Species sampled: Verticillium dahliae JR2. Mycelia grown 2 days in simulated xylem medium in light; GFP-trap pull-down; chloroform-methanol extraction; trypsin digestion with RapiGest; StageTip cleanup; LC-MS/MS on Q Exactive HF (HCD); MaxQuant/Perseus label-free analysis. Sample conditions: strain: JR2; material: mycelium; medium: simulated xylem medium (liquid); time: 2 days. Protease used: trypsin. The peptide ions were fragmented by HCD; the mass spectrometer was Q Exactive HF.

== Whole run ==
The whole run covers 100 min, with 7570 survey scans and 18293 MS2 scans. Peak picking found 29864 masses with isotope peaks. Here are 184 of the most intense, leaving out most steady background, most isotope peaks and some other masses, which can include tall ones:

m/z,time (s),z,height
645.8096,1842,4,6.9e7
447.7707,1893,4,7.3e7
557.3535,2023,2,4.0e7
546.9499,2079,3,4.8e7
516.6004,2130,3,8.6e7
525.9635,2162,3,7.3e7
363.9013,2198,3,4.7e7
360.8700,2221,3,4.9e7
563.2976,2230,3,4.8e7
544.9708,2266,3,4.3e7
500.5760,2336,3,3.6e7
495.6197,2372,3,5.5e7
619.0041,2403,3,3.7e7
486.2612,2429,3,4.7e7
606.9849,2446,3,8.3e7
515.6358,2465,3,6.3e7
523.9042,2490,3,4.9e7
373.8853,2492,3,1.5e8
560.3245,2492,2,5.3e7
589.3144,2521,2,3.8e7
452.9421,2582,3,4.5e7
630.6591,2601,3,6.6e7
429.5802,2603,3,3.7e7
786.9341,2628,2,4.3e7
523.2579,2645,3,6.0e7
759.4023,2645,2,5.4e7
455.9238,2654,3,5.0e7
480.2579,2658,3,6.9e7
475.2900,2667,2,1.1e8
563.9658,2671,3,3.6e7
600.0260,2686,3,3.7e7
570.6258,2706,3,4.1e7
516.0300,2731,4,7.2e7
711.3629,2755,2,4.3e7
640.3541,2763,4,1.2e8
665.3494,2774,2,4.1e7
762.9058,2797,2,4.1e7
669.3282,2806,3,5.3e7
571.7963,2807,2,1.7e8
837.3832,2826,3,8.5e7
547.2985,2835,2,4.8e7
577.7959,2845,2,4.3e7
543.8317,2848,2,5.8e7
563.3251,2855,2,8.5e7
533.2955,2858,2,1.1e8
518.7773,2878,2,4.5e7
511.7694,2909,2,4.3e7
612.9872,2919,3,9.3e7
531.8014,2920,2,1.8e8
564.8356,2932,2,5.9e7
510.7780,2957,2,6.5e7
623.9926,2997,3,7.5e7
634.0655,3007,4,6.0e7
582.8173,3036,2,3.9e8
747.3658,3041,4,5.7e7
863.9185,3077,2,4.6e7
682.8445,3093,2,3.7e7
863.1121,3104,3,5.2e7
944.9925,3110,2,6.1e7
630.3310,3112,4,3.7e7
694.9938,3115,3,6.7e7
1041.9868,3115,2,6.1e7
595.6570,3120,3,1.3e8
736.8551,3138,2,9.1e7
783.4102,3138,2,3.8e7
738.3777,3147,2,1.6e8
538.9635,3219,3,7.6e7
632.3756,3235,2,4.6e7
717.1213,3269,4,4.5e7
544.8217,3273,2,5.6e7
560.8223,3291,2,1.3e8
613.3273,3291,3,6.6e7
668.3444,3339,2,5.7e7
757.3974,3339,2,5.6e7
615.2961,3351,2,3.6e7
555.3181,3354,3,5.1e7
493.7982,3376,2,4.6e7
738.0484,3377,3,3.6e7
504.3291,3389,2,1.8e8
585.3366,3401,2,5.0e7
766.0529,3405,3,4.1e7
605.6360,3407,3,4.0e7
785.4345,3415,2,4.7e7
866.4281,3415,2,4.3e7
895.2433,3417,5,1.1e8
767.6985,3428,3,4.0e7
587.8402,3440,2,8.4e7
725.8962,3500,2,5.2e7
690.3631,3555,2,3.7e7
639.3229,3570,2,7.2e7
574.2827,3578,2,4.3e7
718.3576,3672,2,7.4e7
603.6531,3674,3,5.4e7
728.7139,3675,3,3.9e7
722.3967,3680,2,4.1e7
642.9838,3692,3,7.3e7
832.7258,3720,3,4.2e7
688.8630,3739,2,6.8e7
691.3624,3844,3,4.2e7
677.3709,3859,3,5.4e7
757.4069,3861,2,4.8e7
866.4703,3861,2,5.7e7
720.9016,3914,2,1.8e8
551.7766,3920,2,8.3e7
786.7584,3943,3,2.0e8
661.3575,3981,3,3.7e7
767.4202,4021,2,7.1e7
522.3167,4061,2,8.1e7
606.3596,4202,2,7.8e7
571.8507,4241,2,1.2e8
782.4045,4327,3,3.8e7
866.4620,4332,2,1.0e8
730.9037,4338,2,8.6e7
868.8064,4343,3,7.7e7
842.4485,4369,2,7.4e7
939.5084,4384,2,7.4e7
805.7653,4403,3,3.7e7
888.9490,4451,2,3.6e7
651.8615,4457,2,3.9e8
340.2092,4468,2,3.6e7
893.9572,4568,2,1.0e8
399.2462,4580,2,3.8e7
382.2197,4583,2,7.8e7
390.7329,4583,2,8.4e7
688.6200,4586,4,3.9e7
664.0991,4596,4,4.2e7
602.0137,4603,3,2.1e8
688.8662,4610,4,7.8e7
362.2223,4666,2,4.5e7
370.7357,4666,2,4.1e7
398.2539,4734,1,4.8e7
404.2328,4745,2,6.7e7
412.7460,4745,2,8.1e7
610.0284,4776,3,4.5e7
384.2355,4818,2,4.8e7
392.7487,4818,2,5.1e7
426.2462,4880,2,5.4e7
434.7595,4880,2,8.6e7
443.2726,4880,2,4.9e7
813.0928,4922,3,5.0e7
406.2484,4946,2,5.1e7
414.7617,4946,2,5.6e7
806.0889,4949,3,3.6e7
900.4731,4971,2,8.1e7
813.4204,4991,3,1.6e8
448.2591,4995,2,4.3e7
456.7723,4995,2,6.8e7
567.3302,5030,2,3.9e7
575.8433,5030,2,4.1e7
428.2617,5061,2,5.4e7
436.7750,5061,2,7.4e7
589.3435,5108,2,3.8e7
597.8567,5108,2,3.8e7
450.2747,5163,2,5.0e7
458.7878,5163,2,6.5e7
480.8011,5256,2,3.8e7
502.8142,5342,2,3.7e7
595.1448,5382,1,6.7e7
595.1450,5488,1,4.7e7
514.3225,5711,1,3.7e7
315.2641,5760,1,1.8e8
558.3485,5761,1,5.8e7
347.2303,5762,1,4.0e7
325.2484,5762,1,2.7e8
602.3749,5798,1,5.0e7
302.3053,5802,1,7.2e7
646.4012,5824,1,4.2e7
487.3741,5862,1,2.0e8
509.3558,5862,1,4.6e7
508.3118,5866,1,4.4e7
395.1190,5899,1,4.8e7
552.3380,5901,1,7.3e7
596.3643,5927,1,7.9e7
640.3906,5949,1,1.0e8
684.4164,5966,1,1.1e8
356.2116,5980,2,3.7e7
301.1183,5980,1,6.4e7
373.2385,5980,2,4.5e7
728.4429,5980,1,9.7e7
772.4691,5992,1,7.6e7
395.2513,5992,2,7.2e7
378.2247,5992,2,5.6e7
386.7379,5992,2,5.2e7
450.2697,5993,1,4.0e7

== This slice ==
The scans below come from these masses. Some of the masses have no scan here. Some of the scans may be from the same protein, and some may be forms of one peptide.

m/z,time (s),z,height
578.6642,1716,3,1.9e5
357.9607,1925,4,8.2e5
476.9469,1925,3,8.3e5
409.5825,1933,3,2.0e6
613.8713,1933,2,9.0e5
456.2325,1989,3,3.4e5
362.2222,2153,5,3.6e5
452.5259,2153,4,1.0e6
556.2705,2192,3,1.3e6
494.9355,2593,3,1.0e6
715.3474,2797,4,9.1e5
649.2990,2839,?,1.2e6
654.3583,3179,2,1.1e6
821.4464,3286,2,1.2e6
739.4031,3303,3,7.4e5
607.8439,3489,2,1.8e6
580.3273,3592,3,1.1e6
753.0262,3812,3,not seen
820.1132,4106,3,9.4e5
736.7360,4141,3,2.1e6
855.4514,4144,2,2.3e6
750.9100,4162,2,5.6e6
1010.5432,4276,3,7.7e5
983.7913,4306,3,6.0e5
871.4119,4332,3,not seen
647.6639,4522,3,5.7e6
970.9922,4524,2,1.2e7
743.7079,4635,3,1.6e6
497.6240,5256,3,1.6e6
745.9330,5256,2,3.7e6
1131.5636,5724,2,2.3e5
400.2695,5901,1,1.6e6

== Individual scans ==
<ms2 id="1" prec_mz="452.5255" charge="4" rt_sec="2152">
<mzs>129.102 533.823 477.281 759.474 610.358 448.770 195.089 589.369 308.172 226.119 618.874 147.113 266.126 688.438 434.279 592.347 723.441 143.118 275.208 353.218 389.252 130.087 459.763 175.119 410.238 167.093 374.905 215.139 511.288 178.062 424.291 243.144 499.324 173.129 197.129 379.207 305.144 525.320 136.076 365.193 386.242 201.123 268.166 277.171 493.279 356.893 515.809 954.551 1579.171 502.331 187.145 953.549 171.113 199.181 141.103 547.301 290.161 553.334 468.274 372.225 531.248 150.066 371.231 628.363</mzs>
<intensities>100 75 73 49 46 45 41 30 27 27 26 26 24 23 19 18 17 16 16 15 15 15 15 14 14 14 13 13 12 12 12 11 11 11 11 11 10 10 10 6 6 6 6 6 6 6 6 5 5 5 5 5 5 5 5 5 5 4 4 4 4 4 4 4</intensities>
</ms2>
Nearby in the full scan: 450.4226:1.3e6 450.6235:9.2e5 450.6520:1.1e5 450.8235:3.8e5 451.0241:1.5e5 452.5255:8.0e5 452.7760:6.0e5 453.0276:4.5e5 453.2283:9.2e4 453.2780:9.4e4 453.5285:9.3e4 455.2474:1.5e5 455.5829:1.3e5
Marked peaks:
- 129.102: y1-H2O
- 533.823: y10 2+
- 477.281: y9 2+
- 759.474: y7
- 610.358: b6-H2O
- 448.770: y8 2+
- 195.089: internal GH
- 589.369: y5
- 308.172: internal IGH
- 618.874: y12 2+
- 147.113: y1
- 266.126: internal GHA
- 688.438: y6
- 723.441: b7-H2O
- 143.118: internal GL-CO
- 275.208: y2
- 353.218: b3-H2O
- 389.252: y3
- 130.087: y1-NH3
- 167.093: internal GH-CO
- 215.139: a2
- 243.144: internal NK
- 173.129: internal VT-CO
- 197.129: y5 3+
- 379.207: internal IGHA
- 365.193: internal GHAV
- 386.242: internal KVTG
- 201.123: internal VT
- 277.171: b5-H2O 2+
- 515.809: b10-H2O 2+
- 954.551: y9 iso1
- 502.331: y4
- 953.549: y9
- 171.113: internal GL
- 553.334: b5-H2O
- 468.274: y9-H2O 2+
- 372.225: y3-NH3
- 371.231: b3
- 628.363: b6
What it could be:
- ELKVTGLIGHAVSLNKK | confident, 99%

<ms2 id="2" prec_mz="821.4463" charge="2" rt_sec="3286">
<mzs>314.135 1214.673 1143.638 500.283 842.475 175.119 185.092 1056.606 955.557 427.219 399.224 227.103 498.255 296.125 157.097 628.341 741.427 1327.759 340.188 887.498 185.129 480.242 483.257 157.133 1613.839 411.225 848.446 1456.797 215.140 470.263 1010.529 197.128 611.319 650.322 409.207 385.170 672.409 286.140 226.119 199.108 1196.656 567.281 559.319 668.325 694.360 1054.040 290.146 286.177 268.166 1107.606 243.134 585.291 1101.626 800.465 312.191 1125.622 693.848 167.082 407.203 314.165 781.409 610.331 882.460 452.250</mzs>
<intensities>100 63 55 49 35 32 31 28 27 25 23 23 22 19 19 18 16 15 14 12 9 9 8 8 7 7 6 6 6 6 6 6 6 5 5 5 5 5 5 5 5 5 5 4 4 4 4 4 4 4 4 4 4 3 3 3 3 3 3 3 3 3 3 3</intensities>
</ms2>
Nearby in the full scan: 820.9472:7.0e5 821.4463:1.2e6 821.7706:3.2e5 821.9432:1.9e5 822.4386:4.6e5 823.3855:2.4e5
Marked peaks:
- 314.135: b3
- 1214.673: y11
- 1143.638: y10
- 500.283: y4
- 842.475: y7
- 175.119: y1
- 185.092: b2
- 1056.606: y9
- 955.557: y8
- 427.219: b4
- 399.224: a4
- 227.103: internal PE
- 498.255: b5
- 296.125: b3-H2O
- 157.097: a2
- 628.341: y5
- 741.427: y6
- 1327.759: y12
- 340.188: internal PEI
- 185.129: internal IA
- 480.242: b5-H2O
- 483.257: y4-NH3
- 157.133: internal IA-CO
- 411.225: internal PEIA
- 1456.797: y13
- 215.140: internal TL
- 470.263: a5
- 197.128: internal TL-H2O
- 611.319: y5-NH3
- 409.207: b4-H2O
- 286.140: a3
- 226.119: internal QP
- 199.108: internal PE-CO
- 1196.656: y11-H2O
- 567.281: b6-H2O
- 668.325: b7-H2O
- 290.146: y2
- 243.134: internal EI
- 585.291: b6
- 1125.622: y10-H2O
- 167.082: b2-H2O
- 781.409: b8-H2O
- 610.331: y5-H2O
- 882.460: b9-H2O
What it could be:
- SPEIASTLTLQPIDR at M+1 | confident, 99%

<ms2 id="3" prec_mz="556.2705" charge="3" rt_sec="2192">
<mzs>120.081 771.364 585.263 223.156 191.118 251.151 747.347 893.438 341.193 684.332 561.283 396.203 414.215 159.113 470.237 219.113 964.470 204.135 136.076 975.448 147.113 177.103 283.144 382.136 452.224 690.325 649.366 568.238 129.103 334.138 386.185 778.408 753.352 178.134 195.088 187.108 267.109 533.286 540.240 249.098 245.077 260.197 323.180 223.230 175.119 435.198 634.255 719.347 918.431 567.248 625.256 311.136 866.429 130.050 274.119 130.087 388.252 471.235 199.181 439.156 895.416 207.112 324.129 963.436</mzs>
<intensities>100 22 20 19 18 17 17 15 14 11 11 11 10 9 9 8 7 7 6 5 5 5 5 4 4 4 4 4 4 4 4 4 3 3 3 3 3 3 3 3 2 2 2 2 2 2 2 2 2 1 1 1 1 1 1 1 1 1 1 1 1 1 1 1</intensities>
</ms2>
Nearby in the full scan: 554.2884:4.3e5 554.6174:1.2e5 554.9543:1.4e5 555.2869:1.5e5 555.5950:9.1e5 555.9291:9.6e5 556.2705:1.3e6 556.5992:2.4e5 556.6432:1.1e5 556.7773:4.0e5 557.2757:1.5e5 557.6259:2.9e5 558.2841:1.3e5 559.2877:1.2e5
Marked peaks:
- 120.081: immonium F
- 771.364: y7
- 585.263: y5
- 223.156: a2
- 251.151: b2
- 747.347: b6
- 341.193: y3
- 684.332: y6
- 561.283: b4
- 396.203: b3-H2O
- 414.215: b3
- 470.237: y4
- 204.135: y2
- 136.076: immonium Y
- 975.448: y9
- 147.113: y1
- 382.136: internal DEH
- 452.224: y4-H2O
- 690.325: b5
- 568.238: y5-NH3
- 129.103: y1-H2O
- 334.138: internal FEG
- 386.185: y7 2+
- 753.352: y7-H2O
- 195.088: internal HG
- 187.108: y2-NH3
- 267.109: internal EH
- 533.286: a4
- 249.098: internal EH-H2O
- 245.077: internal DE
- 323.180: y3-H2O
- 719.347: a6
- 918.431: y8
- 567.248: y5-H2O
- 130.087: y1-NH3
- 439.156: internal DEHG
- 324.129: internal EHG
- 963.436: b8-H2O
What it could be:
- HIYFEGFSVDEHGK at M+2 | probable, 90%

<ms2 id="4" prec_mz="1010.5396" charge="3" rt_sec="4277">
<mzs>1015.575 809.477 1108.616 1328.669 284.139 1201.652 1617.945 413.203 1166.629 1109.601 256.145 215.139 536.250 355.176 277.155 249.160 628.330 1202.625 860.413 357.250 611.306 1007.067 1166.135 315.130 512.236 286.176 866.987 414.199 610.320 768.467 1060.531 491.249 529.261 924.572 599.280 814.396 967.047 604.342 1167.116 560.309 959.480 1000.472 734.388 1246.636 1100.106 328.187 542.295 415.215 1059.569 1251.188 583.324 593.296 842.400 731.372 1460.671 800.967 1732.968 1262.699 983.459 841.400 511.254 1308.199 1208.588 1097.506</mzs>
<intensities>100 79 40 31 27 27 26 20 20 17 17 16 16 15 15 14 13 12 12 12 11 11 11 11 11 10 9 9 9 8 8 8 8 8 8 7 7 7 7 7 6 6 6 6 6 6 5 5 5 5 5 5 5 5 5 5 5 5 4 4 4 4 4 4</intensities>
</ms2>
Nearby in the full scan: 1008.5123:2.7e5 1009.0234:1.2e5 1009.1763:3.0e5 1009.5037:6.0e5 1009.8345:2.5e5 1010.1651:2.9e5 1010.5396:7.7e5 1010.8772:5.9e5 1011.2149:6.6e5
Marked peaks:
- 1015.575: y18 2+
- 809.477: y14 2+
- 1108.616: y19 2+
- 1328.669: b24-NH3 2+
- 284.139: internal WP
- 1201.652: y21 2+
- 1617.945: y14
- 413.203: internal PSLD
- 1166.629: y20 2+ iso1
- 256.145: internal WP-CO
- 215.139: b2
- 628.330: b6
- 357.250: y3
- 611.306: b6-NH3
- 1007.067: y18-NH3 2+
- 1166.135: y20 2+
- 315.130: internal AEN
- 512.236: b5-NH3
- 286.176: b3
- 866.987: y15 2+
- 414.199: internal AENV
- 610.320: b6-H2O
- 768.467: y7
- 529.261: b5
- 924.572: y8
- 814.396: b8
- 967.047: y17 2+
- 1000.472: b9
- 1100.106: y19-NH3 2+
- 415.215: b4
- 1251.188: y22 2+
- 800.967: y14-NH3 2+
- 1732.968: y15
- 983.459: b9-NH3
- 511.254: b5-H2O
- 1308.199: y23 2+
What it could be:
- TLAENVADWPSLDPNQQIIRPLSNPIK | confident, 99%

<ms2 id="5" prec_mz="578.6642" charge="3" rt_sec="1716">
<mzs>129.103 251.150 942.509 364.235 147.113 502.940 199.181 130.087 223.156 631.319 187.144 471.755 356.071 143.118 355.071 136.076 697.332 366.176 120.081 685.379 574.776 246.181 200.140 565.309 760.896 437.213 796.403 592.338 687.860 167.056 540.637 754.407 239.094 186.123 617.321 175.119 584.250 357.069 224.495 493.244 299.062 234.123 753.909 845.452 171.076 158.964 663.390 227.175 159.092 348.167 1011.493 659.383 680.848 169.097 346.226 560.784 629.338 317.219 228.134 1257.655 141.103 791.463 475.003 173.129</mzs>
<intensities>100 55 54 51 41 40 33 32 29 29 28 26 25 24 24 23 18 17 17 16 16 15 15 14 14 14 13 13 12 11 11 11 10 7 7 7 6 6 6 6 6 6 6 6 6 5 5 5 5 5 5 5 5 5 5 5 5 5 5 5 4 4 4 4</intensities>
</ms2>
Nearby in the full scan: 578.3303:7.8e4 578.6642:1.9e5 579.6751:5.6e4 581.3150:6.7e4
Marked peaks:
- 129.103: y1-H2O
- 942.509: y8
- 364.235: b3
- 147.113: y1
- 502.940: y13 3+
- 199.181: a2
- 130.087: y1-NH3
- 471.755: y8 2+
- 136.076: immonium Y
- 697.332: internal PGEHYL
- 366.176: internal HLD
- 685.379: y12 2+
- 246.181: y2
- 437.213: internal HLDA
- 592.338: b5
- 687.860: b12 2+
- 540.637: y14 3+
- 754.407: y13 2+ iso1
- 584.250: internal PGEHY
- 753.909: y13 2+
- 845.452: y7
- 663.390: b6
- 227.175: b2
- 659.383: y5
- 346.226: b3-H2O
- 791.463: b7
What it could be:
- ILHLDAKPGEHYLVK at M+1 | confident, 99%

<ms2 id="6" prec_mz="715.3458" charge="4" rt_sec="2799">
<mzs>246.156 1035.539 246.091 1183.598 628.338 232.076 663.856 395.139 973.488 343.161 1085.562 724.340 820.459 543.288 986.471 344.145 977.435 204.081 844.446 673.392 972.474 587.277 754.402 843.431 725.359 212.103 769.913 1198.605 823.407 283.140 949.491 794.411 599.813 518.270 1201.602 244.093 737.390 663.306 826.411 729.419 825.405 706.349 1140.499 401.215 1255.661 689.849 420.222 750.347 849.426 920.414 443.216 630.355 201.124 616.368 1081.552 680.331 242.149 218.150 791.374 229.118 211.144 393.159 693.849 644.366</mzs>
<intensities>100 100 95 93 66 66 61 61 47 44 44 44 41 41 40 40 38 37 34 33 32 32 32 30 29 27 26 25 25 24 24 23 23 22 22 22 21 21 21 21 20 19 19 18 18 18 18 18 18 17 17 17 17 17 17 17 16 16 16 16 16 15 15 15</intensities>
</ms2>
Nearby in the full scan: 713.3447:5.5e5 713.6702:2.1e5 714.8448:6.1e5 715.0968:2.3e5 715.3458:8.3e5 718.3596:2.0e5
Marked peaks:
- 246.156: y2
- 628.338: y11 2+
- 663.856: y12 2+
- 1085.562: y9
- 543.288: y9 2+
- 977.435: b9
- 972.474: y8
- 843.431: y7
- 794.411: y14 2+
- 737.390: y13 2+
- 663.306: b6
- 826.411: y7-NH3
- 1140.499: b10
- 1255.661: y11
- 420.222: b4
- 920.414: b8
- 242.149: internal AGL
- 791.374: b7
What it could be:
- KAGYQDQEGYENFAGLLEQPKEDAR at M+2 | confident, 98%

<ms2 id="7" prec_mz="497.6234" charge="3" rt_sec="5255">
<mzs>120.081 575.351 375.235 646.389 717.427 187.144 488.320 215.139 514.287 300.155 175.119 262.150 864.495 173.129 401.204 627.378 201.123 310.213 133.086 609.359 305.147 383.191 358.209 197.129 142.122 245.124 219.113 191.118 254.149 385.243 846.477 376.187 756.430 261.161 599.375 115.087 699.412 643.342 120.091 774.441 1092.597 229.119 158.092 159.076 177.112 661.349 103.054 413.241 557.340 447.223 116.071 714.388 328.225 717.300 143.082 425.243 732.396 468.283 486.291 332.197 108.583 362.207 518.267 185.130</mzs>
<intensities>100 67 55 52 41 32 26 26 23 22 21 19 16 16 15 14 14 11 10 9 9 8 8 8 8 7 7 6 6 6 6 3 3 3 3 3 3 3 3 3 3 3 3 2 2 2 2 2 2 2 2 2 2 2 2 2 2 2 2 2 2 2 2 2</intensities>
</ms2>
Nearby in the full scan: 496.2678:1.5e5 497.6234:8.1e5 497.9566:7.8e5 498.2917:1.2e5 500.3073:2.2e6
Marked peaks:
- 120.081: immonium F
- 575.351: y5
- 375.235: y3
- 646.389: y6
- 717.427: y7
- 187.144: a2
- 488.320: y4
- 215.139: b2
- 514.287: b5
- 300.155: internal LAD
- 175.119: y1
- 262.150: y2
- 864.495: y8
- 173.129: internal SI-CO
- 401.204: internal TLAD
- 627.378: b6
- 201.123: internal SI
- 310.213: b3-H2O
- 609.359: b6-H2O
- 358.209: y3-NH3
- 197.129: b2-H2O
- 245.124: y2-NH3
- 219.113: internal FA
- 191.118: internal FA-CO
- 385.243: internal ASIL
- 846.477: y8-H2O
- 376.187: internal DIF
- 756.430: b7-H2O
- 261.161: internal IF
- 599.375: a6
- 115.087: internal AA-CO
- 699.412: y7-H2O
- 774.441: b7
- 1092.597: y10
- 229.119: internal DI
- 158.092: y1-NH3
- 159.076: internal AS
- 413.241: internal LADI
- 557.340: y5-H2O
- 447.223: internal ADIF
- 328.225: b3
- 143.082: internal AA
- 486.291: a5
- 332.197: internal IFA
- 185.130: internal LA
What it could be:
- ITLADIFAASILSR | confident, 99%

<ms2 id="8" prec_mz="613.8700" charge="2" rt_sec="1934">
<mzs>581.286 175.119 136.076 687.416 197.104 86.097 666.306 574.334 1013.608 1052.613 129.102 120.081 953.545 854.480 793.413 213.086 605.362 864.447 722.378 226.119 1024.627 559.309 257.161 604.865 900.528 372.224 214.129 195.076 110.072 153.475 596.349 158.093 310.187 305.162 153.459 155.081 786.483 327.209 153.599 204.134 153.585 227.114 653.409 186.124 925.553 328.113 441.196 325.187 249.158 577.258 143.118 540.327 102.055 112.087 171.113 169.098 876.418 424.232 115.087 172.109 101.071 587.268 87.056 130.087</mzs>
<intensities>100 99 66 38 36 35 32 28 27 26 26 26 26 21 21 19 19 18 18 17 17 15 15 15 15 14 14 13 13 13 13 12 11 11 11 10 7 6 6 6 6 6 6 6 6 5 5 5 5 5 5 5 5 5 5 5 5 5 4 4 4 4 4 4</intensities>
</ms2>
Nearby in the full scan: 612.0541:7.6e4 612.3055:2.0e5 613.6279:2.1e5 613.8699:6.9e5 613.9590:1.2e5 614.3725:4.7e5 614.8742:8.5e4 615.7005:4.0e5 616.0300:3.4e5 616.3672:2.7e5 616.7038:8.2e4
Marked peaks:
- 175.119: y1
- 687.416: y6
- 197.104: b2-NH3
- 86.097: immonium L/I
- 574.334: y5
- 1013.608: y9
- 1052.613: b10
- 953.545: b9
- 854.480: b8
- 605.362: precursor-NH3 2+
- 1024.627: a10
- 257.161: y2-NH3
- 604.865: precursor-H2O 2+
- 900.528: y8
- 214.129: b2
- 158.093: y1-NH3
- 310.187: b3-NH3
- 786.483: y7
- 327.209: b3
- 653.409: b6
- 925.553: a9
- 540.327: b5
- 112.087: immonium R-NH3
- 424.232: b4-NH3
- 87.056: immonium N
What it could be:
- GRLNVLSNVVR | confident, 99%

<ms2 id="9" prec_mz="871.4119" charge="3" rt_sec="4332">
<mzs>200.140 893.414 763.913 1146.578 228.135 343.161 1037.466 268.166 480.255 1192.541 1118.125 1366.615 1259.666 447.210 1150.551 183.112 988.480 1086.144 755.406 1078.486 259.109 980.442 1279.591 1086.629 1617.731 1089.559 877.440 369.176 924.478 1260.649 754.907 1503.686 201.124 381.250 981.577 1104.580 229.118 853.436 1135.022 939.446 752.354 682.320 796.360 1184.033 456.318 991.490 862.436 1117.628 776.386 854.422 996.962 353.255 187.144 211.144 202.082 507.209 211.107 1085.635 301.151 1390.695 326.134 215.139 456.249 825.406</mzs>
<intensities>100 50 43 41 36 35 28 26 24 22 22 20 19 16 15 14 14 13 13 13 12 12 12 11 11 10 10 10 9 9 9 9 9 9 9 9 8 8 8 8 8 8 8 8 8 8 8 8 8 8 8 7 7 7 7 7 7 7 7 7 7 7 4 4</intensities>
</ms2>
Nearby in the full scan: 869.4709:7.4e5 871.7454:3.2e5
Marked peaks:
- 200.140: a2
- 893.414: y8
- 228.135: b2
- 343.161: b3
- 1037.466: y10
- 480.255: y4
- 1192.541: y21 2+
- 1366.615: y13
- 447.210: y8 2+
- 1150.551: y11
- 1078.486: y19 2+
- 980.442: y9
- 1279.591: y12
- 1617.731: y15
- 1503.686: y14
- 201.124: internal ID-CO
- 229.118: internal ID
- 1135.022: y20 2+
- 939.446: y17 2+
- 752.354: y14 2+
- 682.320: y6
- 796.360: y7
- 1184.033: y21-NH3 2+
- 996.962: y18 2+
- 202.082: internal NS
- 507.209: internal DLYD
- 211.107: b2-NH3
- 326.134: b3-NH3
- 456.249: b4
What it could be:
- NIDLYDFINHSELGSPNSDASFR at M+1 | confident, 99%

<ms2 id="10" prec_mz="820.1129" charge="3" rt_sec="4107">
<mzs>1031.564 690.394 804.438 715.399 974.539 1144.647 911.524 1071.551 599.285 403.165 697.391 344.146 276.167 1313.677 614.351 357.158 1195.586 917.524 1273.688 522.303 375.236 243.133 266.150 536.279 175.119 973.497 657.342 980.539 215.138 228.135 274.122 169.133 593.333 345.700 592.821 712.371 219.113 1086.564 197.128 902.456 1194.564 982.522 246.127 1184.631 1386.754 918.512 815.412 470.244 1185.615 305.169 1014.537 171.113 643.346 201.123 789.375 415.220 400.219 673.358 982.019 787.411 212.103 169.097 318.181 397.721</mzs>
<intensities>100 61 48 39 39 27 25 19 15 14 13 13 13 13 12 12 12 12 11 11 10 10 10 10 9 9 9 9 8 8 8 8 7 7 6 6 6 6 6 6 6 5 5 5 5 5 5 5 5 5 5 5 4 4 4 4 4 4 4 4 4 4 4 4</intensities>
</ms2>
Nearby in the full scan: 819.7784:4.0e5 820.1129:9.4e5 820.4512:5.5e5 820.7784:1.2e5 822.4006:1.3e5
Marked peaks:
- 1031.564: y10
- 690.394: y6
- 804.438: y7
- 715.399: b7
- 974.539: y9
- 1144.647: y11
- 911.524: b9
- 1071.551: b10
- 599.285: internal PVC(cam)LE
- 403.165: internal C(cam)LE
- 697.391: b7-H2O
- 276.167: y2
- 1313.677: b12
- 614.351: b6
- 357.158: internal PVC(cam)
- 917.524: y8
- 1273.688: y12
- 522.303: y4
- 375.236: y3
- 243.133: internal LE
- 536.279: b10 2+
- 175.119: y1
- 657.342: b12 2+
- 215.138: internal TL
- 228.135: internal LN
- 274.122: internal C(cam)L
- 169.133: internal PV-CO
- 345.700: y6 2+
- 592.821: b11 2+
- 712.371: internal PVC(cam)LEL
- 219.113: internal AF
- 197.128: internal PV
- 246.127: internal C(cam)L-CO
- 1184.631: b11
- 470.244: internal PVC(cam)L
- 1014.537: y10-NH3
- 171.113: internal LG
- 201.123: internal VT
- 415.220: internal AETL
- 400.219: b4
- 787.411: y7-NH3
- 212.103: internal NP
- 169.097: internal PA
- 318.181: internal AFV
- 397.721: b8-H2O 2+
What it could be:
- KAAETLTPVC(cam)LELGGLNPAFVTR at M+1 | confident, 99%

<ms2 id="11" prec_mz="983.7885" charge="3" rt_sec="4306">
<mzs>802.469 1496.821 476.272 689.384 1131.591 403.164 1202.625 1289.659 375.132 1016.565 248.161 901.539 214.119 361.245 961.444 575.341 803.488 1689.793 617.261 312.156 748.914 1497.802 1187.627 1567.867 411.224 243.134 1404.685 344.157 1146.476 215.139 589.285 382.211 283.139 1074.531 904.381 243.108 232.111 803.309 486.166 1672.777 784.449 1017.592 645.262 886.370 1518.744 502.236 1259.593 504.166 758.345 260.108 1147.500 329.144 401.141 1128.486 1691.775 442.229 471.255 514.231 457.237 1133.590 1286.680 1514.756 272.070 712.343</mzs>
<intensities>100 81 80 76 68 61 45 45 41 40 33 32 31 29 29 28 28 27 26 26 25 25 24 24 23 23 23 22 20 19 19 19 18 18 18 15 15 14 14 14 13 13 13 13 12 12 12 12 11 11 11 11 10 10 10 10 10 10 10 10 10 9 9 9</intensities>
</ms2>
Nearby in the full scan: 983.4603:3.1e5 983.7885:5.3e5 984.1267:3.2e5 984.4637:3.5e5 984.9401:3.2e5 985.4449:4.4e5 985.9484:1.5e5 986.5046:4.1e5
Marked peaks:
- 802.469: y7
- 476.272: y4
- 689.384: y6
- 1131.591: y10
- 403.164: b3
- 1202.625: y11
- 1289.659: y12
- 375.132: internal C(cam)VD
- 1016.565: y9
- 248.161: y2
- 901.539: y8
- 214.119: internal NV
- 361.245: y3
- 575.341: y5
- 1689.793: y16
- 617.261: b5
- 243.134: b2
- 1404.685: y13
- 344.157: internal TGGQ
- 215.139: a2
- 904.381: b7
- 243.108: internal GGQ
- 232.111: internal C(cam)V-CO
- 1672.777: y16-NH3
- 886.370: b7-H2O
- 1518.744: y14
- 502.236: b4
- 260.108: internal C(cam)V
- 329.144: internal NVD
- 401.141: internal GNND
- 1128.486: b10-H2O
- 442.229: internal DVLN
What it could be:
- IEC(cam)VDWTGGQIGNNDSADDVLNVDLTK at M+1 | probable, 95%

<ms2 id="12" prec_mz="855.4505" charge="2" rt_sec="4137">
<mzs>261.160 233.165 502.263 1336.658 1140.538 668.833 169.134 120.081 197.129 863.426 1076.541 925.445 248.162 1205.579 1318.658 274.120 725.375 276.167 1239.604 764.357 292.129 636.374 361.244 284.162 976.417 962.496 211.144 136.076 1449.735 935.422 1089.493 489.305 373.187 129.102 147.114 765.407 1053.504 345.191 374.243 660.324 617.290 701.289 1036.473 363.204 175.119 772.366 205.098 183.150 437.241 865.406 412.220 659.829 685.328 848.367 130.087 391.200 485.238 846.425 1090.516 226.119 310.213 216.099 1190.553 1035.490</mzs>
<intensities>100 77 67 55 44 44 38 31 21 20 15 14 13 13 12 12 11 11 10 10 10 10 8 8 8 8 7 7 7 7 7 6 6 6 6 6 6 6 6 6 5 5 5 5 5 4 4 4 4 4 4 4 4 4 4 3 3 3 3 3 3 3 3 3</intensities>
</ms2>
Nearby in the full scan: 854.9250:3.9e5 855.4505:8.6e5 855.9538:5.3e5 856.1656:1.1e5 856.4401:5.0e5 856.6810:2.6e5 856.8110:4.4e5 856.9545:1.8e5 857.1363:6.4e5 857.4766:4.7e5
Marked peaks:
- 261.160: b2
- 233.165: a2
- 1336.658: y11
- 1140.538: y9
- 668.833: y11 2+
- 169.134: internal PV-CO
- 120.081: immonium F
- 197.129: internal PV
- 925.445: y7
- 248.162: y2
- 1318.658: y11-H2O
- 725.375: y12 2+
- 1239.604: y10
- 636.374: y5
- 361.244: y3
- 284.162: internal PVS
- 211.144: internal LP
- 1449.735: y12
- 489.305: y4
- 129.102: y1-H2O
- 147.114: y1
- 765.407: y6
- 1053.504: y8
- 374.243: b3
- 660.324: y11-NH3 2+
- 701.289: internal PVSQC(cam)E
- 1036.473: y8-NH3
- 183.150: internal LP-CO
- 412.220: internal PVSQ
- 659.829: y11-H2O 2+
- 130.087: y1-NH3
- 310.213: internal LPV
- 216.099: internal SQ
- 1035.490: y8-H2O
What it could be:
- FLLPVSQC(cam)EFQLTK | confident, 99%

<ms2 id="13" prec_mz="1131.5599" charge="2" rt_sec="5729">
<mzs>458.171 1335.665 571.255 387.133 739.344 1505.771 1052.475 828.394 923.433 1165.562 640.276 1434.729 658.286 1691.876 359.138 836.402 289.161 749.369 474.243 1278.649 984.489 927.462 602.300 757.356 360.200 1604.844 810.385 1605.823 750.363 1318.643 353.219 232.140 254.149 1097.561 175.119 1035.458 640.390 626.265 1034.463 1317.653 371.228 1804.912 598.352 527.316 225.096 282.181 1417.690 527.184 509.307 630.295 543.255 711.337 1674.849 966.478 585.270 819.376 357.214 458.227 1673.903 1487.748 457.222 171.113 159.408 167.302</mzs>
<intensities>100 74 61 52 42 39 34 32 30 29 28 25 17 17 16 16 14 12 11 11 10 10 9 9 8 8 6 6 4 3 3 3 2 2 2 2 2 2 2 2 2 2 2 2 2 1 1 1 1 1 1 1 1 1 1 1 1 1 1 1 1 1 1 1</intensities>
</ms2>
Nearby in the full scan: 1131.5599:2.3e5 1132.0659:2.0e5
Marked peaks:
- 458.171: b5
- 1335.665: y13
- 571.255: b6
- 387.133: b4
- 739.344: b8-H2O
- 1505.771: y15
- 1052.475: y10
- 828.394: b9
- 923.433: y9
- 1165.562: y11
- 640.276: b7-H2O
- 1434.729: y14
- 658.286: b7
- 1691.876: y17
- 359.138: a4
- 836.402: y8
- 289.161: y3
- 749.369: y7
- 474.243: y5
- 1278.649: y12
- 984.489: b11
- 927.462: b10
- 602.300: y6
- 757.356: b8
- 360.200: y4
- 1604.844: y16
- 810.385: b9-H2O
- 1318.643: y13-NH3
- 232.140: y2
- 1097.561: b12
- 175.119: y1
- 1035.458: y10-NH3
- 1034.463: y10-H2O
- 1317.653: y13-H2O
- 371.228: internal VALS
- 630.295: a7
- 1674.849: y17-NH3
- 966.478: b11-H2O
- 585.270: y6-NH3
- 819.376: y8-NH3
- 357.214: internal SVAV
- 1487.748: y15-H2O
- 171.113: internal VA
What it could be:
- C(pyrocam)SGVALSVAVGLLESSFQNAGGR | likely, 70%

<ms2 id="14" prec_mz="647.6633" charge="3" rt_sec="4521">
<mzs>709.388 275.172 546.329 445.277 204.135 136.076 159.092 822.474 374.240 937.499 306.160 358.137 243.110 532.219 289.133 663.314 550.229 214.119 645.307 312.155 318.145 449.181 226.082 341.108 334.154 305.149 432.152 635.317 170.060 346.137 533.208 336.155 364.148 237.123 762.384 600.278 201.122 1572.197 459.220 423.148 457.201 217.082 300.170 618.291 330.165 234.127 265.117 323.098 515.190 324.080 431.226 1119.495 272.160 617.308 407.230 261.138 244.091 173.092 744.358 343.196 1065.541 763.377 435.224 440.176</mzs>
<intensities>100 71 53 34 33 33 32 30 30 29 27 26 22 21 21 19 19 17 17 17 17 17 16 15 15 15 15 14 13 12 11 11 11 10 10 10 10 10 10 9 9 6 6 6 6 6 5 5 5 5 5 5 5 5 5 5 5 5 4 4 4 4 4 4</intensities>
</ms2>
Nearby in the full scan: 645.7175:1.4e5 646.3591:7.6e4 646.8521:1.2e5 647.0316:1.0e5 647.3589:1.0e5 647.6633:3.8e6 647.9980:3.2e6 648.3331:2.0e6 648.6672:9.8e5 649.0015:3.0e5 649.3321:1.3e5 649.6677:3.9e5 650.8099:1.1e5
Marked peaks:
- 709.388: y7
- 275.172: y3
- 546.329: y6
- 445.277: y5
- 204.135: y2
- 136.076: immonium Y
- 159.092: immonium W
- 822.474: y8
- 374.240: y4
- 937.499: y9
- 306.160: a2
- 358.137: internal NQD
- 243.110: internal NQ
- 532.219: b4-H2O
- 663.314: b5
- 550.229: b4
- 214.119: internal VN
- 645.307: b5-H2O
- 312.155: internal DTI-H2O
- 318.145: internal YTA-H2O
- 449.181: b3
- 334.154: b2
- 635.317: a5
- 346.137: internal FDT-H2O
- 336.155: internal YTA
- 364.148: internal FDT
- 237.123: internal YT-CO
- 762.384: b6
- 457.201: internal VNQD
- 217.082: internal DT
- 330.165: internal DTI
- 265.117: internal YT
- 272.160: internal TAV
- 244.091: internal QD
- 173.092: internal TA
- 343.196: internal TAVA
- 435.224: internal YTAV
What it could be:
- WFDTIVNQDIYTAVAGK | confident, 99%

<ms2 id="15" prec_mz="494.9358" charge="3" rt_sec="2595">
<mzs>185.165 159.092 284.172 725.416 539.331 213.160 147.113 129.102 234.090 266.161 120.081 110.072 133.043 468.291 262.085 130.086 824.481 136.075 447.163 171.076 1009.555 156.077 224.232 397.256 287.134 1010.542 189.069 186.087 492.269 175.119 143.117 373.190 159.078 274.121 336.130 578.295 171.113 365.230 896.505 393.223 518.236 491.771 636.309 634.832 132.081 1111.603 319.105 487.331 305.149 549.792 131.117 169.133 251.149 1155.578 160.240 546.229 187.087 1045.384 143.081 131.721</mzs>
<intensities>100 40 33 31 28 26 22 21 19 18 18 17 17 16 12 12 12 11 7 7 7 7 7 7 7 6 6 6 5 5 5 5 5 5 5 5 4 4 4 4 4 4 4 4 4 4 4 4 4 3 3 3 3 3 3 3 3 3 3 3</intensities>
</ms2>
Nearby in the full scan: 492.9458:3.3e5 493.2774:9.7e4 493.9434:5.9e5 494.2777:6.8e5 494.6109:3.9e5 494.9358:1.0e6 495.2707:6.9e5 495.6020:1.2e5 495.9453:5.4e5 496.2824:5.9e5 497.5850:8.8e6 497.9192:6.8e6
Marked peaks:
- 185.165: a2
- 159.092: immonium W
- 284.172: y2
- 725.416: y6
- 539.331: y5
- 213.160: b2
- 147.113: y1
- 129.102: y1-H2O
- 234.090: internal C(cam)T-CO
- 266.161: y2-H2O
- 110.072: immonium H
- 133.043: immonium C(cam)
- 468.291: y4
- 262.085: internal C(cam)T
- 130.086: y1-NH3
- 824.481: y7
- 447.163: internal C(cam)TGQ
- 1009.555: y9
- 397.256: y3
- 287.134: internal TGQ
- 186.087: internal GQ
- 373.190: b3
- 159.078: internal TG
- 274.121: internal LC(cam)
- 393.223: internal AALH
- 319.105: internal C(cam)TG
- 251.149: internal LH
- 143.081: internal AA
What it could be:
- VLC(cam)TGQVWAALHK | confident, 99%

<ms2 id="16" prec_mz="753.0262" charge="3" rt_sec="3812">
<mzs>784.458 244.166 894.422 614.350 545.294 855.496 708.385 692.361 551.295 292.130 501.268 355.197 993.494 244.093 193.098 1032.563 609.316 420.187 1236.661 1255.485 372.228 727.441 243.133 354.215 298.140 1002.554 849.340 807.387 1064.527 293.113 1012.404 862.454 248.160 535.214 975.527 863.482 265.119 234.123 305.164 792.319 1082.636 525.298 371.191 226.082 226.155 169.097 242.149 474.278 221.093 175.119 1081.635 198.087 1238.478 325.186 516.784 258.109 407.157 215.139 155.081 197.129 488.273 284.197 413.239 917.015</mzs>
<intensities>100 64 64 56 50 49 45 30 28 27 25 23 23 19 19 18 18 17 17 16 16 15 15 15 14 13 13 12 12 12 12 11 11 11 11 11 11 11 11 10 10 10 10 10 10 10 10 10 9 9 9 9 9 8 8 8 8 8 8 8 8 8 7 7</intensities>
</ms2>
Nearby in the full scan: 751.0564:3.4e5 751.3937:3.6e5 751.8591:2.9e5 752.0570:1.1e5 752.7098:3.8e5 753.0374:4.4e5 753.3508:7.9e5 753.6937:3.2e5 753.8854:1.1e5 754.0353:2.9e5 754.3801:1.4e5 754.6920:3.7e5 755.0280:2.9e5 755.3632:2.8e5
Marked peaks:
- 784.458: y7
- 244.166: y2
- 614.350: y5
- 855.496: y8
- 292.130: b3
- 501.268: y4
- 355.197: y3-NH3
- 244.093: internal QD
- 193.098: internal GY-CO
- 420.187: b4
- 1255.485: b11
- 372.228: y3
- 727.441: y6
- 243.133: internal LE
- 354.215: y3-H2O
- 1002.554: y9
- 849.340: b8
- 293.113: internal YE
- 1012.404: b9
- 535.214: b5
- 265.119: internal YE-CO
- 792.319: b7
- 371.191: internal LEQ
- 226.155: y2-H2O
- 242.149: internal AGL
- 221.093: internal GY
- 1238.478: b11-NH3
- 258.109: internal QE
- 407.157: internal YQD
- 215.139: internal LE-CO
- 284.197: internal GLL
- 413.239: internal GLLE
What it could be:
- AGYQDQEGYENFAGLLEQPK | probable, 90%

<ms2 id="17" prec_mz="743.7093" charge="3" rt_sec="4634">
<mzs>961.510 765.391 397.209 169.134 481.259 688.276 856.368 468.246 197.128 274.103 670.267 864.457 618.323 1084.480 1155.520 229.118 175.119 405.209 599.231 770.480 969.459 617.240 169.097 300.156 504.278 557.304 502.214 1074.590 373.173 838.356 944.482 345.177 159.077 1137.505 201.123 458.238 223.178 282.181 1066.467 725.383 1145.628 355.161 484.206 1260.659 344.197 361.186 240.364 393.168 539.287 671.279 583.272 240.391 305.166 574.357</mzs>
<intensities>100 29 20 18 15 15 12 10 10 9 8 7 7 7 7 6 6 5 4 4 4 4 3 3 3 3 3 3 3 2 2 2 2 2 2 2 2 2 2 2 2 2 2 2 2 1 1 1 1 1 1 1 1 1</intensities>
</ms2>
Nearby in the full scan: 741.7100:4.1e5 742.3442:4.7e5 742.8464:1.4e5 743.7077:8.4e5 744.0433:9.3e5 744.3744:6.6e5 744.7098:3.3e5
Marked peaks:
- 961.510: y8
- 765.391: y6
- 397.209: internal PALD
- 169.134: internal PV-CO
- 481.259: y8 2+
- 688.276: b7
- 856.368: b9
- 468.246: internal PALDA
- 197.128: internal PV
- 274.103: b3
- 670.267: b7-H2O
- 864.457: y7
- 618.323: y5
- 1084.480: b11
- 1155.520: b12
- 229.118: internal VE
- 175.119: y1
- 405.209: y3
- 599.231: b6-H2O
- 969.459: b10
- 617.240: b6
- 169.097: internal AP
- 300.156: internal ALD
- 504.278: y4
- 502.214: b5
- 1074.590: y9
- 373.173: b4
- 838.356: b9-H2O
- 944.482: y8-NH3
- 345.177: a4
- 159.077: b2
- 1137.505: b12-H2O
- 201.123: internal VT
- 458.238: internal PVFN
- 282.181: internal PAL
- 1066.467: b11-H2O
- 1145.628: y10
- 355.161: b4-H2O
- 484.206: b5-H2O
- 1260.659: y11
- 344.197: internal PVF
- 361.186: internal VFN
What it could be:
- TGDVEDAPALDALPVFNVTER | confident, 99%

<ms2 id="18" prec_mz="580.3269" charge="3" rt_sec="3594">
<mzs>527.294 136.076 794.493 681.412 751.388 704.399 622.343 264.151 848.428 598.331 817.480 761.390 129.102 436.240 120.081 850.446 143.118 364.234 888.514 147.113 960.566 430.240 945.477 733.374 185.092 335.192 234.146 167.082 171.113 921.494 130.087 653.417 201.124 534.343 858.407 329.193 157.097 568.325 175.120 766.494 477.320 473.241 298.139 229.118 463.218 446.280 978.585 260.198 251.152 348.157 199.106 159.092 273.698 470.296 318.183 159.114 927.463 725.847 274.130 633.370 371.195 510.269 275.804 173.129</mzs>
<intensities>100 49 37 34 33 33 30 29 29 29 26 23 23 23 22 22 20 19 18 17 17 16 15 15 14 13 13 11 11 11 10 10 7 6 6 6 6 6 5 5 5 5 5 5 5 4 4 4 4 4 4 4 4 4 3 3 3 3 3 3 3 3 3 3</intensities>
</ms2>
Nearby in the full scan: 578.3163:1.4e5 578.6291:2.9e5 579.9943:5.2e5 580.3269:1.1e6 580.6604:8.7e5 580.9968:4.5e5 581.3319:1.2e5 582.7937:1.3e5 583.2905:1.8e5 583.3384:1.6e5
Marked peaks:
- 527.294: y5
- 136.076: immonium Y
- 794.493: b7
- 681.412: b6
- 264.151: y5 2+
- 848.428: y8
- 598.331: y6
- 761.390: y7
- 120.081: immonium F
- 143.118: internal LG-CO
- 364.234: b3
- 960.566: b9-H2O
- 430.240: y4
- 945.477: y9
- 185.092: internal PS
- 167.082: internal PS-H2O
- 171.113: internal LG
- 653.417: a6
- 534.343: b5
- 329.193: y3
- 157.097: internal PS-CO
- 175.120: y1
- 766.494: a7
- 477.320: b4
- 473.241: y9 2+
- 446.280: b8 2+
- 978.585: b9
- 251.152: internal LH
- 348.157: internal PSY
- 199.106: internal PT
- 318.183: internal LGF
- 927.463: y9-H2O
- 510.269: y5-NH3
What it could be:
- LLHLGFLPSYAPTGPR | confident, 99%

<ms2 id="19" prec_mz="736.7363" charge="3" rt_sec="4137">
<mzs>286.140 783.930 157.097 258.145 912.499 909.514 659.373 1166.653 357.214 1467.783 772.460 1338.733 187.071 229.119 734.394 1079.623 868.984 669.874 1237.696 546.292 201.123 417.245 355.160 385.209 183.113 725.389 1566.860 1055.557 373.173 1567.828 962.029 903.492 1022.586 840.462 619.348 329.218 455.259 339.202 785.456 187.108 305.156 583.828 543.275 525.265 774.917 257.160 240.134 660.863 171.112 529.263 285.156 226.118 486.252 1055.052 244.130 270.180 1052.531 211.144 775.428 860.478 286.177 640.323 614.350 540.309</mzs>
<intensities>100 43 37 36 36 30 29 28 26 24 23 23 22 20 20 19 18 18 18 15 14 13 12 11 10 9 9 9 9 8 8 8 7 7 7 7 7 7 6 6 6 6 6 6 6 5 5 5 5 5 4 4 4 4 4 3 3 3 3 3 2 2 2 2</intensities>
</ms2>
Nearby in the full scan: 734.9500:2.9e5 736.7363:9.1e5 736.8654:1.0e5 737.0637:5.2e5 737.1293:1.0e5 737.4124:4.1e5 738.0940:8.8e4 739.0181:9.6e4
Marked peaks:
- 286.140: b3
- 783.930: y14 2+
- 157.097: b2
- 258.145: a3
- 912.499: y17 2+
- 909.514: y7
- 659.373: y5
- 1166.653: y10
- 357.214: a4
- 1467.783: y13
- 772.460: y6
- 1338.733: y12
- 187.071: internal GE
- 229.119: internal EV
- 734.394: y13 2+
- 1079.623: y9
- 868.984: y16 2+
- 669.874: y12 2+
- 1237.696: y11
- 546.292: y4
- 201.123: internal EV-CO
- 417.245: y3
- 385.209: b4
- 725.389: y13-H2O 2+
- 1566.860: y14
- 1055.557: y20 2+ iso1
- 373.173: internal GEVS
- 962.029: y18 2+
- 903.492: y17-H2O 2+
- 1022.586: y8
- 840.462: y15 2+
- 619.348: y11 2+
- 455.259: y7 2+
- 187.108: internal VS
- 583.828: y10 2+
- 774.917: y14-H2O 2+
- 660.863: y12-H2O 2+
- 171.112: internal GI
- 529.263: b6
- 226.118: internal VSG-H2O
- 1055.052: y20 2+
- 244.130: internal VSG
- 270.180: internal GIV
- 860.478: y16-NH3 2+
- 540.309: y9 2+
What it could be:
- VGEVSGIVETASGLHIIERLE | confident, 99%

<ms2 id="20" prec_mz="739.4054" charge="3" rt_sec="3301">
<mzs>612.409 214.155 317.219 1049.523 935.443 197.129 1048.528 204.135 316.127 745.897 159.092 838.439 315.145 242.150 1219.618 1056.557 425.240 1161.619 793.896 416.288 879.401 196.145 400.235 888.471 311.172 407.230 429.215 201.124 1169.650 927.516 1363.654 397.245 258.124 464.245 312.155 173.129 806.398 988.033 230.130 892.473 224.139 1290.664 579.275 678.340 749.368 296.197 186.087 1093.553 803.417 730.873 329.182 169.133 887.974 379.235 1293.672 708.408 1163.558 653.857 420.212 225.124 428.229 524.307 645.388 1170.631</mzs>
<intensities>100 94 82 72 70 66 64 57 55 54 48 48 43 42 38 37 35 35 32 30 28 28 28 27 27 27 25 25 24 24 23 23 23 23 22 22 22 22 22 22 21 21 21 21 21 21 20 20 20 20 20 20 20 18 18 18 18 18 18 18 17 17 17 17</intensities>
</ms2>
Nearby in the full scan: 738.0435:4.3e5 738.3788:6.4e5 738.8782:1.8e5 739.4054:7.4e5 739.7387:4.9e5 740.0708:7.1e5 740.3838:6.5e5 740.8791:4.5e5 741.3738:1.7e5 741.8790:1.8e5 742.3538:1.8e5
Marked peaks:
- 612.409: y6
- 214.155: a2
- 317.219: y3
- 197.129: internal PV
- 204.135: y2
- 745.897: y14 2+
- 838.439: y16 2+
- 242.150: b2
- 1056.557: y10
- 425.240: b4-NH3
- 793.896: b15-H2O 2+
- 416.288: y4
- 888.471: y17 2+ iso1
- 311.172: b3-H2O
- 201.124: internal LS
- 1169.650: y11
- 927.516: y9
- 312.155: b3-NH3
- 173.129: internal LS-CO
- 988.033: y19 2+
- 224.139: b2-H2O
- 296.197: internal PVV
- 186.087: internal AN
- 329.182: b3
- 169.133: internal PV-CO
- 887.974: y17 2+
- 708.408: b7-H2O
- 653.857: y12 2+
- 225.124: b2-NH3
- 524.307: b5-NH3
What it could be:
- QLSLVANPSHLEAEDPVVLGK | confident, 99%

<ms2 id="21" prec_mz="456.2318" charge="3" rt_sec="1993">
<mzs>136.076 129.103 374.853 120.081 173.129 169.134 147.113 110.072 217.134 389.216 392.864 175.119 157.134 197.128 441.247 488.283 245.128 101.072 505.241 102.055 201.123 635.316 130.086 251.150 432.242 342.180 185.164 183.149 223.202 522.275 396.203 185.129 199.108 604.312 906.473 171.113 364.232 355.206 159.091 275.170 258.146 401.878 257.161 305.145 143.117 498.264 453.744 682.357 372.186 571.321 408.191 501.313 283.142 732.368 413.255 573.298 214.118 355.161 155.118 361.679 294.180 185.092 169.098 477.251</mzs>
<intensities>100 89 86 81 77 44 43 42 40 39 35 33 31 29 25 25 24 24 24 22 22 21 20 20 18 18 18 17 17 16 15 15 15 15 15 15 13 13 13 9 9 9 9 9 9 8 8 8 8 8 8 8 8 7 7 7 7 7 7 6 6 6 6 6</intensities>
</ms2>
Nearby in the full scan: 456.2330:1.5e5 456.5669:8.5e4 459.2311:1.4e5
Marked peaks:
- 136.076: immonium Y
- 129.103: y1-H2O
- 120.081: immonium F
- 169.134: a2
- 147.113: y1
- 389.216: y3
- 197.128: b2
- 441.247: b4
- 488.283: y4
- 101.072: immonium Q
- 505.241: internal PPFY
- 635.316: y5
- 130.086: y1-NH3
- 342.180: internal PPF
- 604.312: b5
- 275.170: y2
- 258.146: y2-NH3
- 257.161: y2-H2O
- 372.186: y3-NH3
- 571.321: y5-CH4SO
- 408.191: internal PFY
- 732.368: b6
- 413.255: a4
- 294.180: b3
What it could be:
- VPPFYQM(ox)VNQK | confident, 99%

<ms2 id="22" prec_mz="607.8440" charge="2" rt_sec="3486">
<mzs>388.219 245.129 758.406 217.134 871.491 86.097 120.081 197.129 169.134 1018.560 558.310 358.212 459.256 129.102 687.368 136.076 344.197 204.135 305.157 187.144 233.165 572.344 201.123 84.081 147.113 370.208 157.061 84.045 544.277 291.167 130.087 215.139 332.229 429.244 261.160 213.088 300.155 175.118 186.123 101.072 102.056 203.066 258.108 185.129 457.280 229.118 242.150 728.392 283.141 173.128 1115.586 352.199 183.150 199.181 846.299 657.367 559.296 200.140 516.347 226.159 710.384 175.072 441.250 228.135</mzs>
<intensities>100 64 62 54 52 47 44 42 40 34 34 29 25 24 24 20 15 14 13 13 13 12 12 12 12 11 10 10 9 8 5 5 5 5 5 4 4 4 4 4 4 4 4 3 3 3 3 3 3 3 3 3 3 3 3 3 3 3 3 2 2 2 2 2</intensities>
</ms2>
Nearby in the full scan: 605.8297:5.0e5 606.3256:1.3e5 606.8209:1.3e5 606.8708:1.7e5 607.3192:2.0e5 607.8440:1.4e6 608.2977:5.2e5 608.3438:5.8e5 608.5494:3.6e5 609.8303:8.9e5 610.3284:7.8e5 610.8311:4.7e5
Marked peaks:
- 388.219: y4
- 245.129: internal PF
- 758.406: y8
- 217.134: internal PF-CO
- 871.491: y9
- 86.097: immonium L/I
- 120.081: immonium F
- 197.129: b2
- 169.134: a2
- 1018.560: y10
- 558.310: y11 2+
- 358.212: internal PFL
- 459.256: y5
- 129.102: y1-H2O
- 687.368: y7
- 344.197: b3
- 204.135: y2
- 233.165: internal FL-CO
- 572.344: y6
- 201.123: internal DL-CO
- 84.081: immonium K-NH3
- 147.113: y1
- 370.208: y4-H2O
- 544.277: internal PFLAD
- 291.167: y3
- 130.087: y1-NH3
- 261.160: internal FL
- 300.155: internal LAD
- 186.123: y2-H2O
- 185.129: internal LA
- 457.280: b4
- 229.118: internal DL
- 441.250: y5-H2O
What it could be:
- VPFLADLAPSGK | confident, 99%

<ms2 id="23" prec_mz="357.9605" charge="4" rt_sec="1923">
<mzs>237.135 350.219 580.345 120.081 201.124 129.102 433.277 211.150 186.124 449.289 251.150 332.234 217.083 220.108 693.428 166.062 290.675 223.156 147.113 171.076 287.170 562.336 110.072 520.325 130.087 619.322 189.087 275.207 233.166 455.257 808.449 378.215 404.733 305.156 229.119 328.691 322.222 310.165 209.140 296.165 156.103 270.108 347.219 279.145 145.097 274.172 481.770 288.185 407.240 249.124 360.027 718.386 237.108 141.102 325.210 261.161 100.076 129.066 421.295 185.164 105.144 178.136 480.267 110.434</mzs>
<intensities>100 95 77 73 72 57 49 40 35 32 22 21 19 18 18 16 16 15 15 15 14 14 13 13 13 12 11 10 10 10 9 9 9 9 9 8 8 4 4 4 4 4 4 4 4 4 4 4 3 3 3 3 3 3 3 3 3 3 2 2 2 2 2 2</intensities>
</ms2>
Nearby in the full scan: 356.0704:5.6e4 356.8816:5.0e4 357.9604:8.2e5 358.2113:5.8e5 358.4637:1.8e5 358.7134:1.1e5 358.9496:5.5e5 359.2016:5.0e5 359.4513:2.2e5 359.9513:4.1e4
Marked peaks:
- 237.135: b2
- 350.219: b3
- 580.345: y5
- 120.081: immonium F
- 201.124: internal DI-CO
- 129.102: y1-H2O
- 433.277: y4
- 186.124: internal GK
- 449.289: b4
- 251.150: internal HI
- 217.083: internal TD
- 693.428: y6
- 290.675: y5 2+
- 223.156: internal HI-CO
- 147.113: y1
- 287.170: internal TGK
- 562.336: y5-H2O
- 110.072: immonium H
- 520.325: b5
- 130.087: y1-NH3
- 189.087: internal TD-CO
- 275.207: y2
- 233.166: internal IF-CO
- 455.257: y8 2+
- 404.733: y7 2+
- 229.119: internal DI
- 322.222: a3
- 209.140: a2
- 347.219: y6 2+
- 145.097: y4 3+
- 481.770: y9-H2O 2+
- 249.124: internal FT
- 718.386: b7-H2O
- 261.161: internal IF
- 421.295: a4
What it could be:
- VHIVATDIFTGKK | confident, 99%

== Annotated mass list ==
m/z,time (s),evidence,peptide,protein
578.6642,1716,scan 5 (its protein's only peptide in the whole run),ILHLDAKPGEHYLVK at M+1,PWWP domain-containing protein (A0AA44WND2) (rests on one peptide)
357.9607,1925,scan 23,VHIVATDIFTGKK,Eukaryotic translation initiation factor 5A (A0A2J8CAU8)
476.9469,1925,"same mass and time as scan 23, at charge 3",VHIVATDIFTGKK,Eukaryotic translation initiation factor 5A (A0A2J8CAU8)
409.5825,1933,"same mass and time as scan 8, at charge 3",GRLNVLSNVVR,"2-oxoglutarate dehydrogenase, mitochondrial (A0A444RYP0)"
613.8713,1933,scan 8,GRLNVLSNVVR,"2-oxoglutarate dehydrogenase, mitochondrial (A0A444RYP0)"
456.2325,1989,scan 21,VPPFYQM(ox)VNQK,Peptidase A1 domain-containing protein (A0A2J8CLK8)
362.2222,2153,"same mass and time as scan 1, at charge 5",ELKVTGLIGHAVSLNKK,Protein transport protein SEC23 (A0AA44WAS3)
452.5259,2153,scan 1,ELKVTGLIGHAVSLNKK,Protein transport protein SEC23 (A0AA44WAS3)
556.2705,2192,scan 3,HIYFEGFSVDEHGK at M+2,Formamidase (A0AA44WEL1)
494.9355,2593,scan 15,VLC(cam)TGQVWAALHK,"2-oxoglutarate dehydrogenase, mitochondrial (A0A444RYP0)"
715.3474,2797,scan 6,KAGYQDQEGYENFAGLLEQPKEDAR at M+2,Protein transport protein SEC23 (A0AA44WAS3)
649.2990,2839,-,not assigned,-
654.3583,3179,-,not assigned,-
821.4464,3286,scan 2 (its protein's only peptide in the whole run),SPEIASTLTLQPIDR at M+1,Uroporphyrinogen decarboxylase (A0A2J8EHZ5) (rests on one peptide)
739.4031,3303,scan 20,QLSLVANPSHLEAEDPVVLGK,"2-oxoglutarate dehydrogenase, mitochondrial (A0A444RYP0)"
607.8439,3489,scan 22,VPFLADLAPSGK,dihydroxy-acid dehydratase (A0A444S775)
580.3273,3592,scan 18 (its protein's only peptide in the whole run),LLHLGFLPSYAPTGPR,Uncharacterized protein (A0AA44WUJ9) (rests on one peptide)
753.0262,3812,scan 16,AGYQDQEGYENFAGLLEQPK,Protein transport protein SEC23 (A0AA44WAS3)
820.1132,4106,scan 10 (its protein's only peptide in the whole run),KAAETLTPVC(cam)LELGGLNPAFVTR at M+1,Aldehyde dehydrogenase (A0A2J8DN87) (rests on one peptide)
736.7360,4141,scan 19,VGEVSGIVETASGLHIIERLE,Peptidyl-prolyl cis-trans isomerase (A0AA44W8Q8)
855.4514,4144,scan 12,FLLPVSQC(cam)EFQLTK,Protein transport protein SEC23 (A0AA44WAS3)
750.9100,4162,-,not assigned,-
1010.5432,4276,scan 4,TLAENVADWPSLDPNQQIIRPLSNPIK,dihydroxy-acid dehydratase (A0A444S775)
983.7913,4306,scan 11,IEC(cam)VDWTGGQIGNNDSADDVLNVDLTK at M+1,Formamidase (A0AA44WEL1)
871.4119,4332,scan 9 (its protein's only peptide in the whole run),NIDLYDFINHSELGSPNSDASFR at M+1,Uncharacterized protein (A0AA44WUJ9) (rests on one peptide)
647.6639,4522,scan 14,WFDTIVNQDIYTAVAGK,Elongation factor 1-gamma (A0A2J8CL00)
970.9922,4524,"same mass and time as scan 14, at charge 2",WFDTIVNQDIYTAVAGK,Elongation factor 1-gamma (A0A2J8CL00)
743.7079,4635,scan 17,TGDVEDAPALDALPVFNVTER,Rieske domain-containing protein (A0A444RVY4)
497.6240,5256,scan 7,ITLADIFAASILSR,Elongation factor 1-gamma (A0A2J8CL00)
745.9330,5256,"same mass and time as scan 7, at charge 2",ITLADIFAASILSR,Elongation factor 1-gamma (A0A2J8CL00)
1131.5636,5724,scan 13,C(pyrocam)SGVALSVAVGLLESSFQNAGGR (uncertain),"Protein transport protein SEC23 (A0AA44WAS3), if the peptide is right"
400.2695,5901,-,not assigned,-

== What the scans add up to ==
- Scans 1, 6, 12 and 16: 4 peptides of Protein transport protein SEC23 (BJF96_g9573, A0AA44WAS3). These scans cover residues 232-245, 416-432 and 674-698 of its 772 residues. Scan 13 may belong here too.
- Scans 3 and 11: 2 peptides of Formamidase (BJF96_g9015, A0AA44WEL1). These scans cover residues 46-72 and 311-324 of its 437 residues.
- Scans 4 and 22: 2 peptides of dihydroxy-acid dehydratase (VDGE_09671, A0A444S775). These scans cover residues 349-360 and 396-422 of its 613 residues.
- Scans 7 and 14: 2 peptides of Elongation factor 1-gamma (BJF96_g5925, A0A2J8CL00). These scans cover residues 155-168 and 188-204 of its 407 residues.
- Scans 8, 15 and 20: 3 peptides of 2-oxoglutarate dehydrogenase, mitochondrial (VDGE_10018, A0A444RYP0). These scans cover residues 332-342, 385-405 and 920-932 of its 1047 residues.
- Scans 9 and 18: 2 peptides of Uncharacterized protein (BJF96_g9, A0AA44WUJ9). These scans cover residues 92-114 and 151-166 of its 563 residues.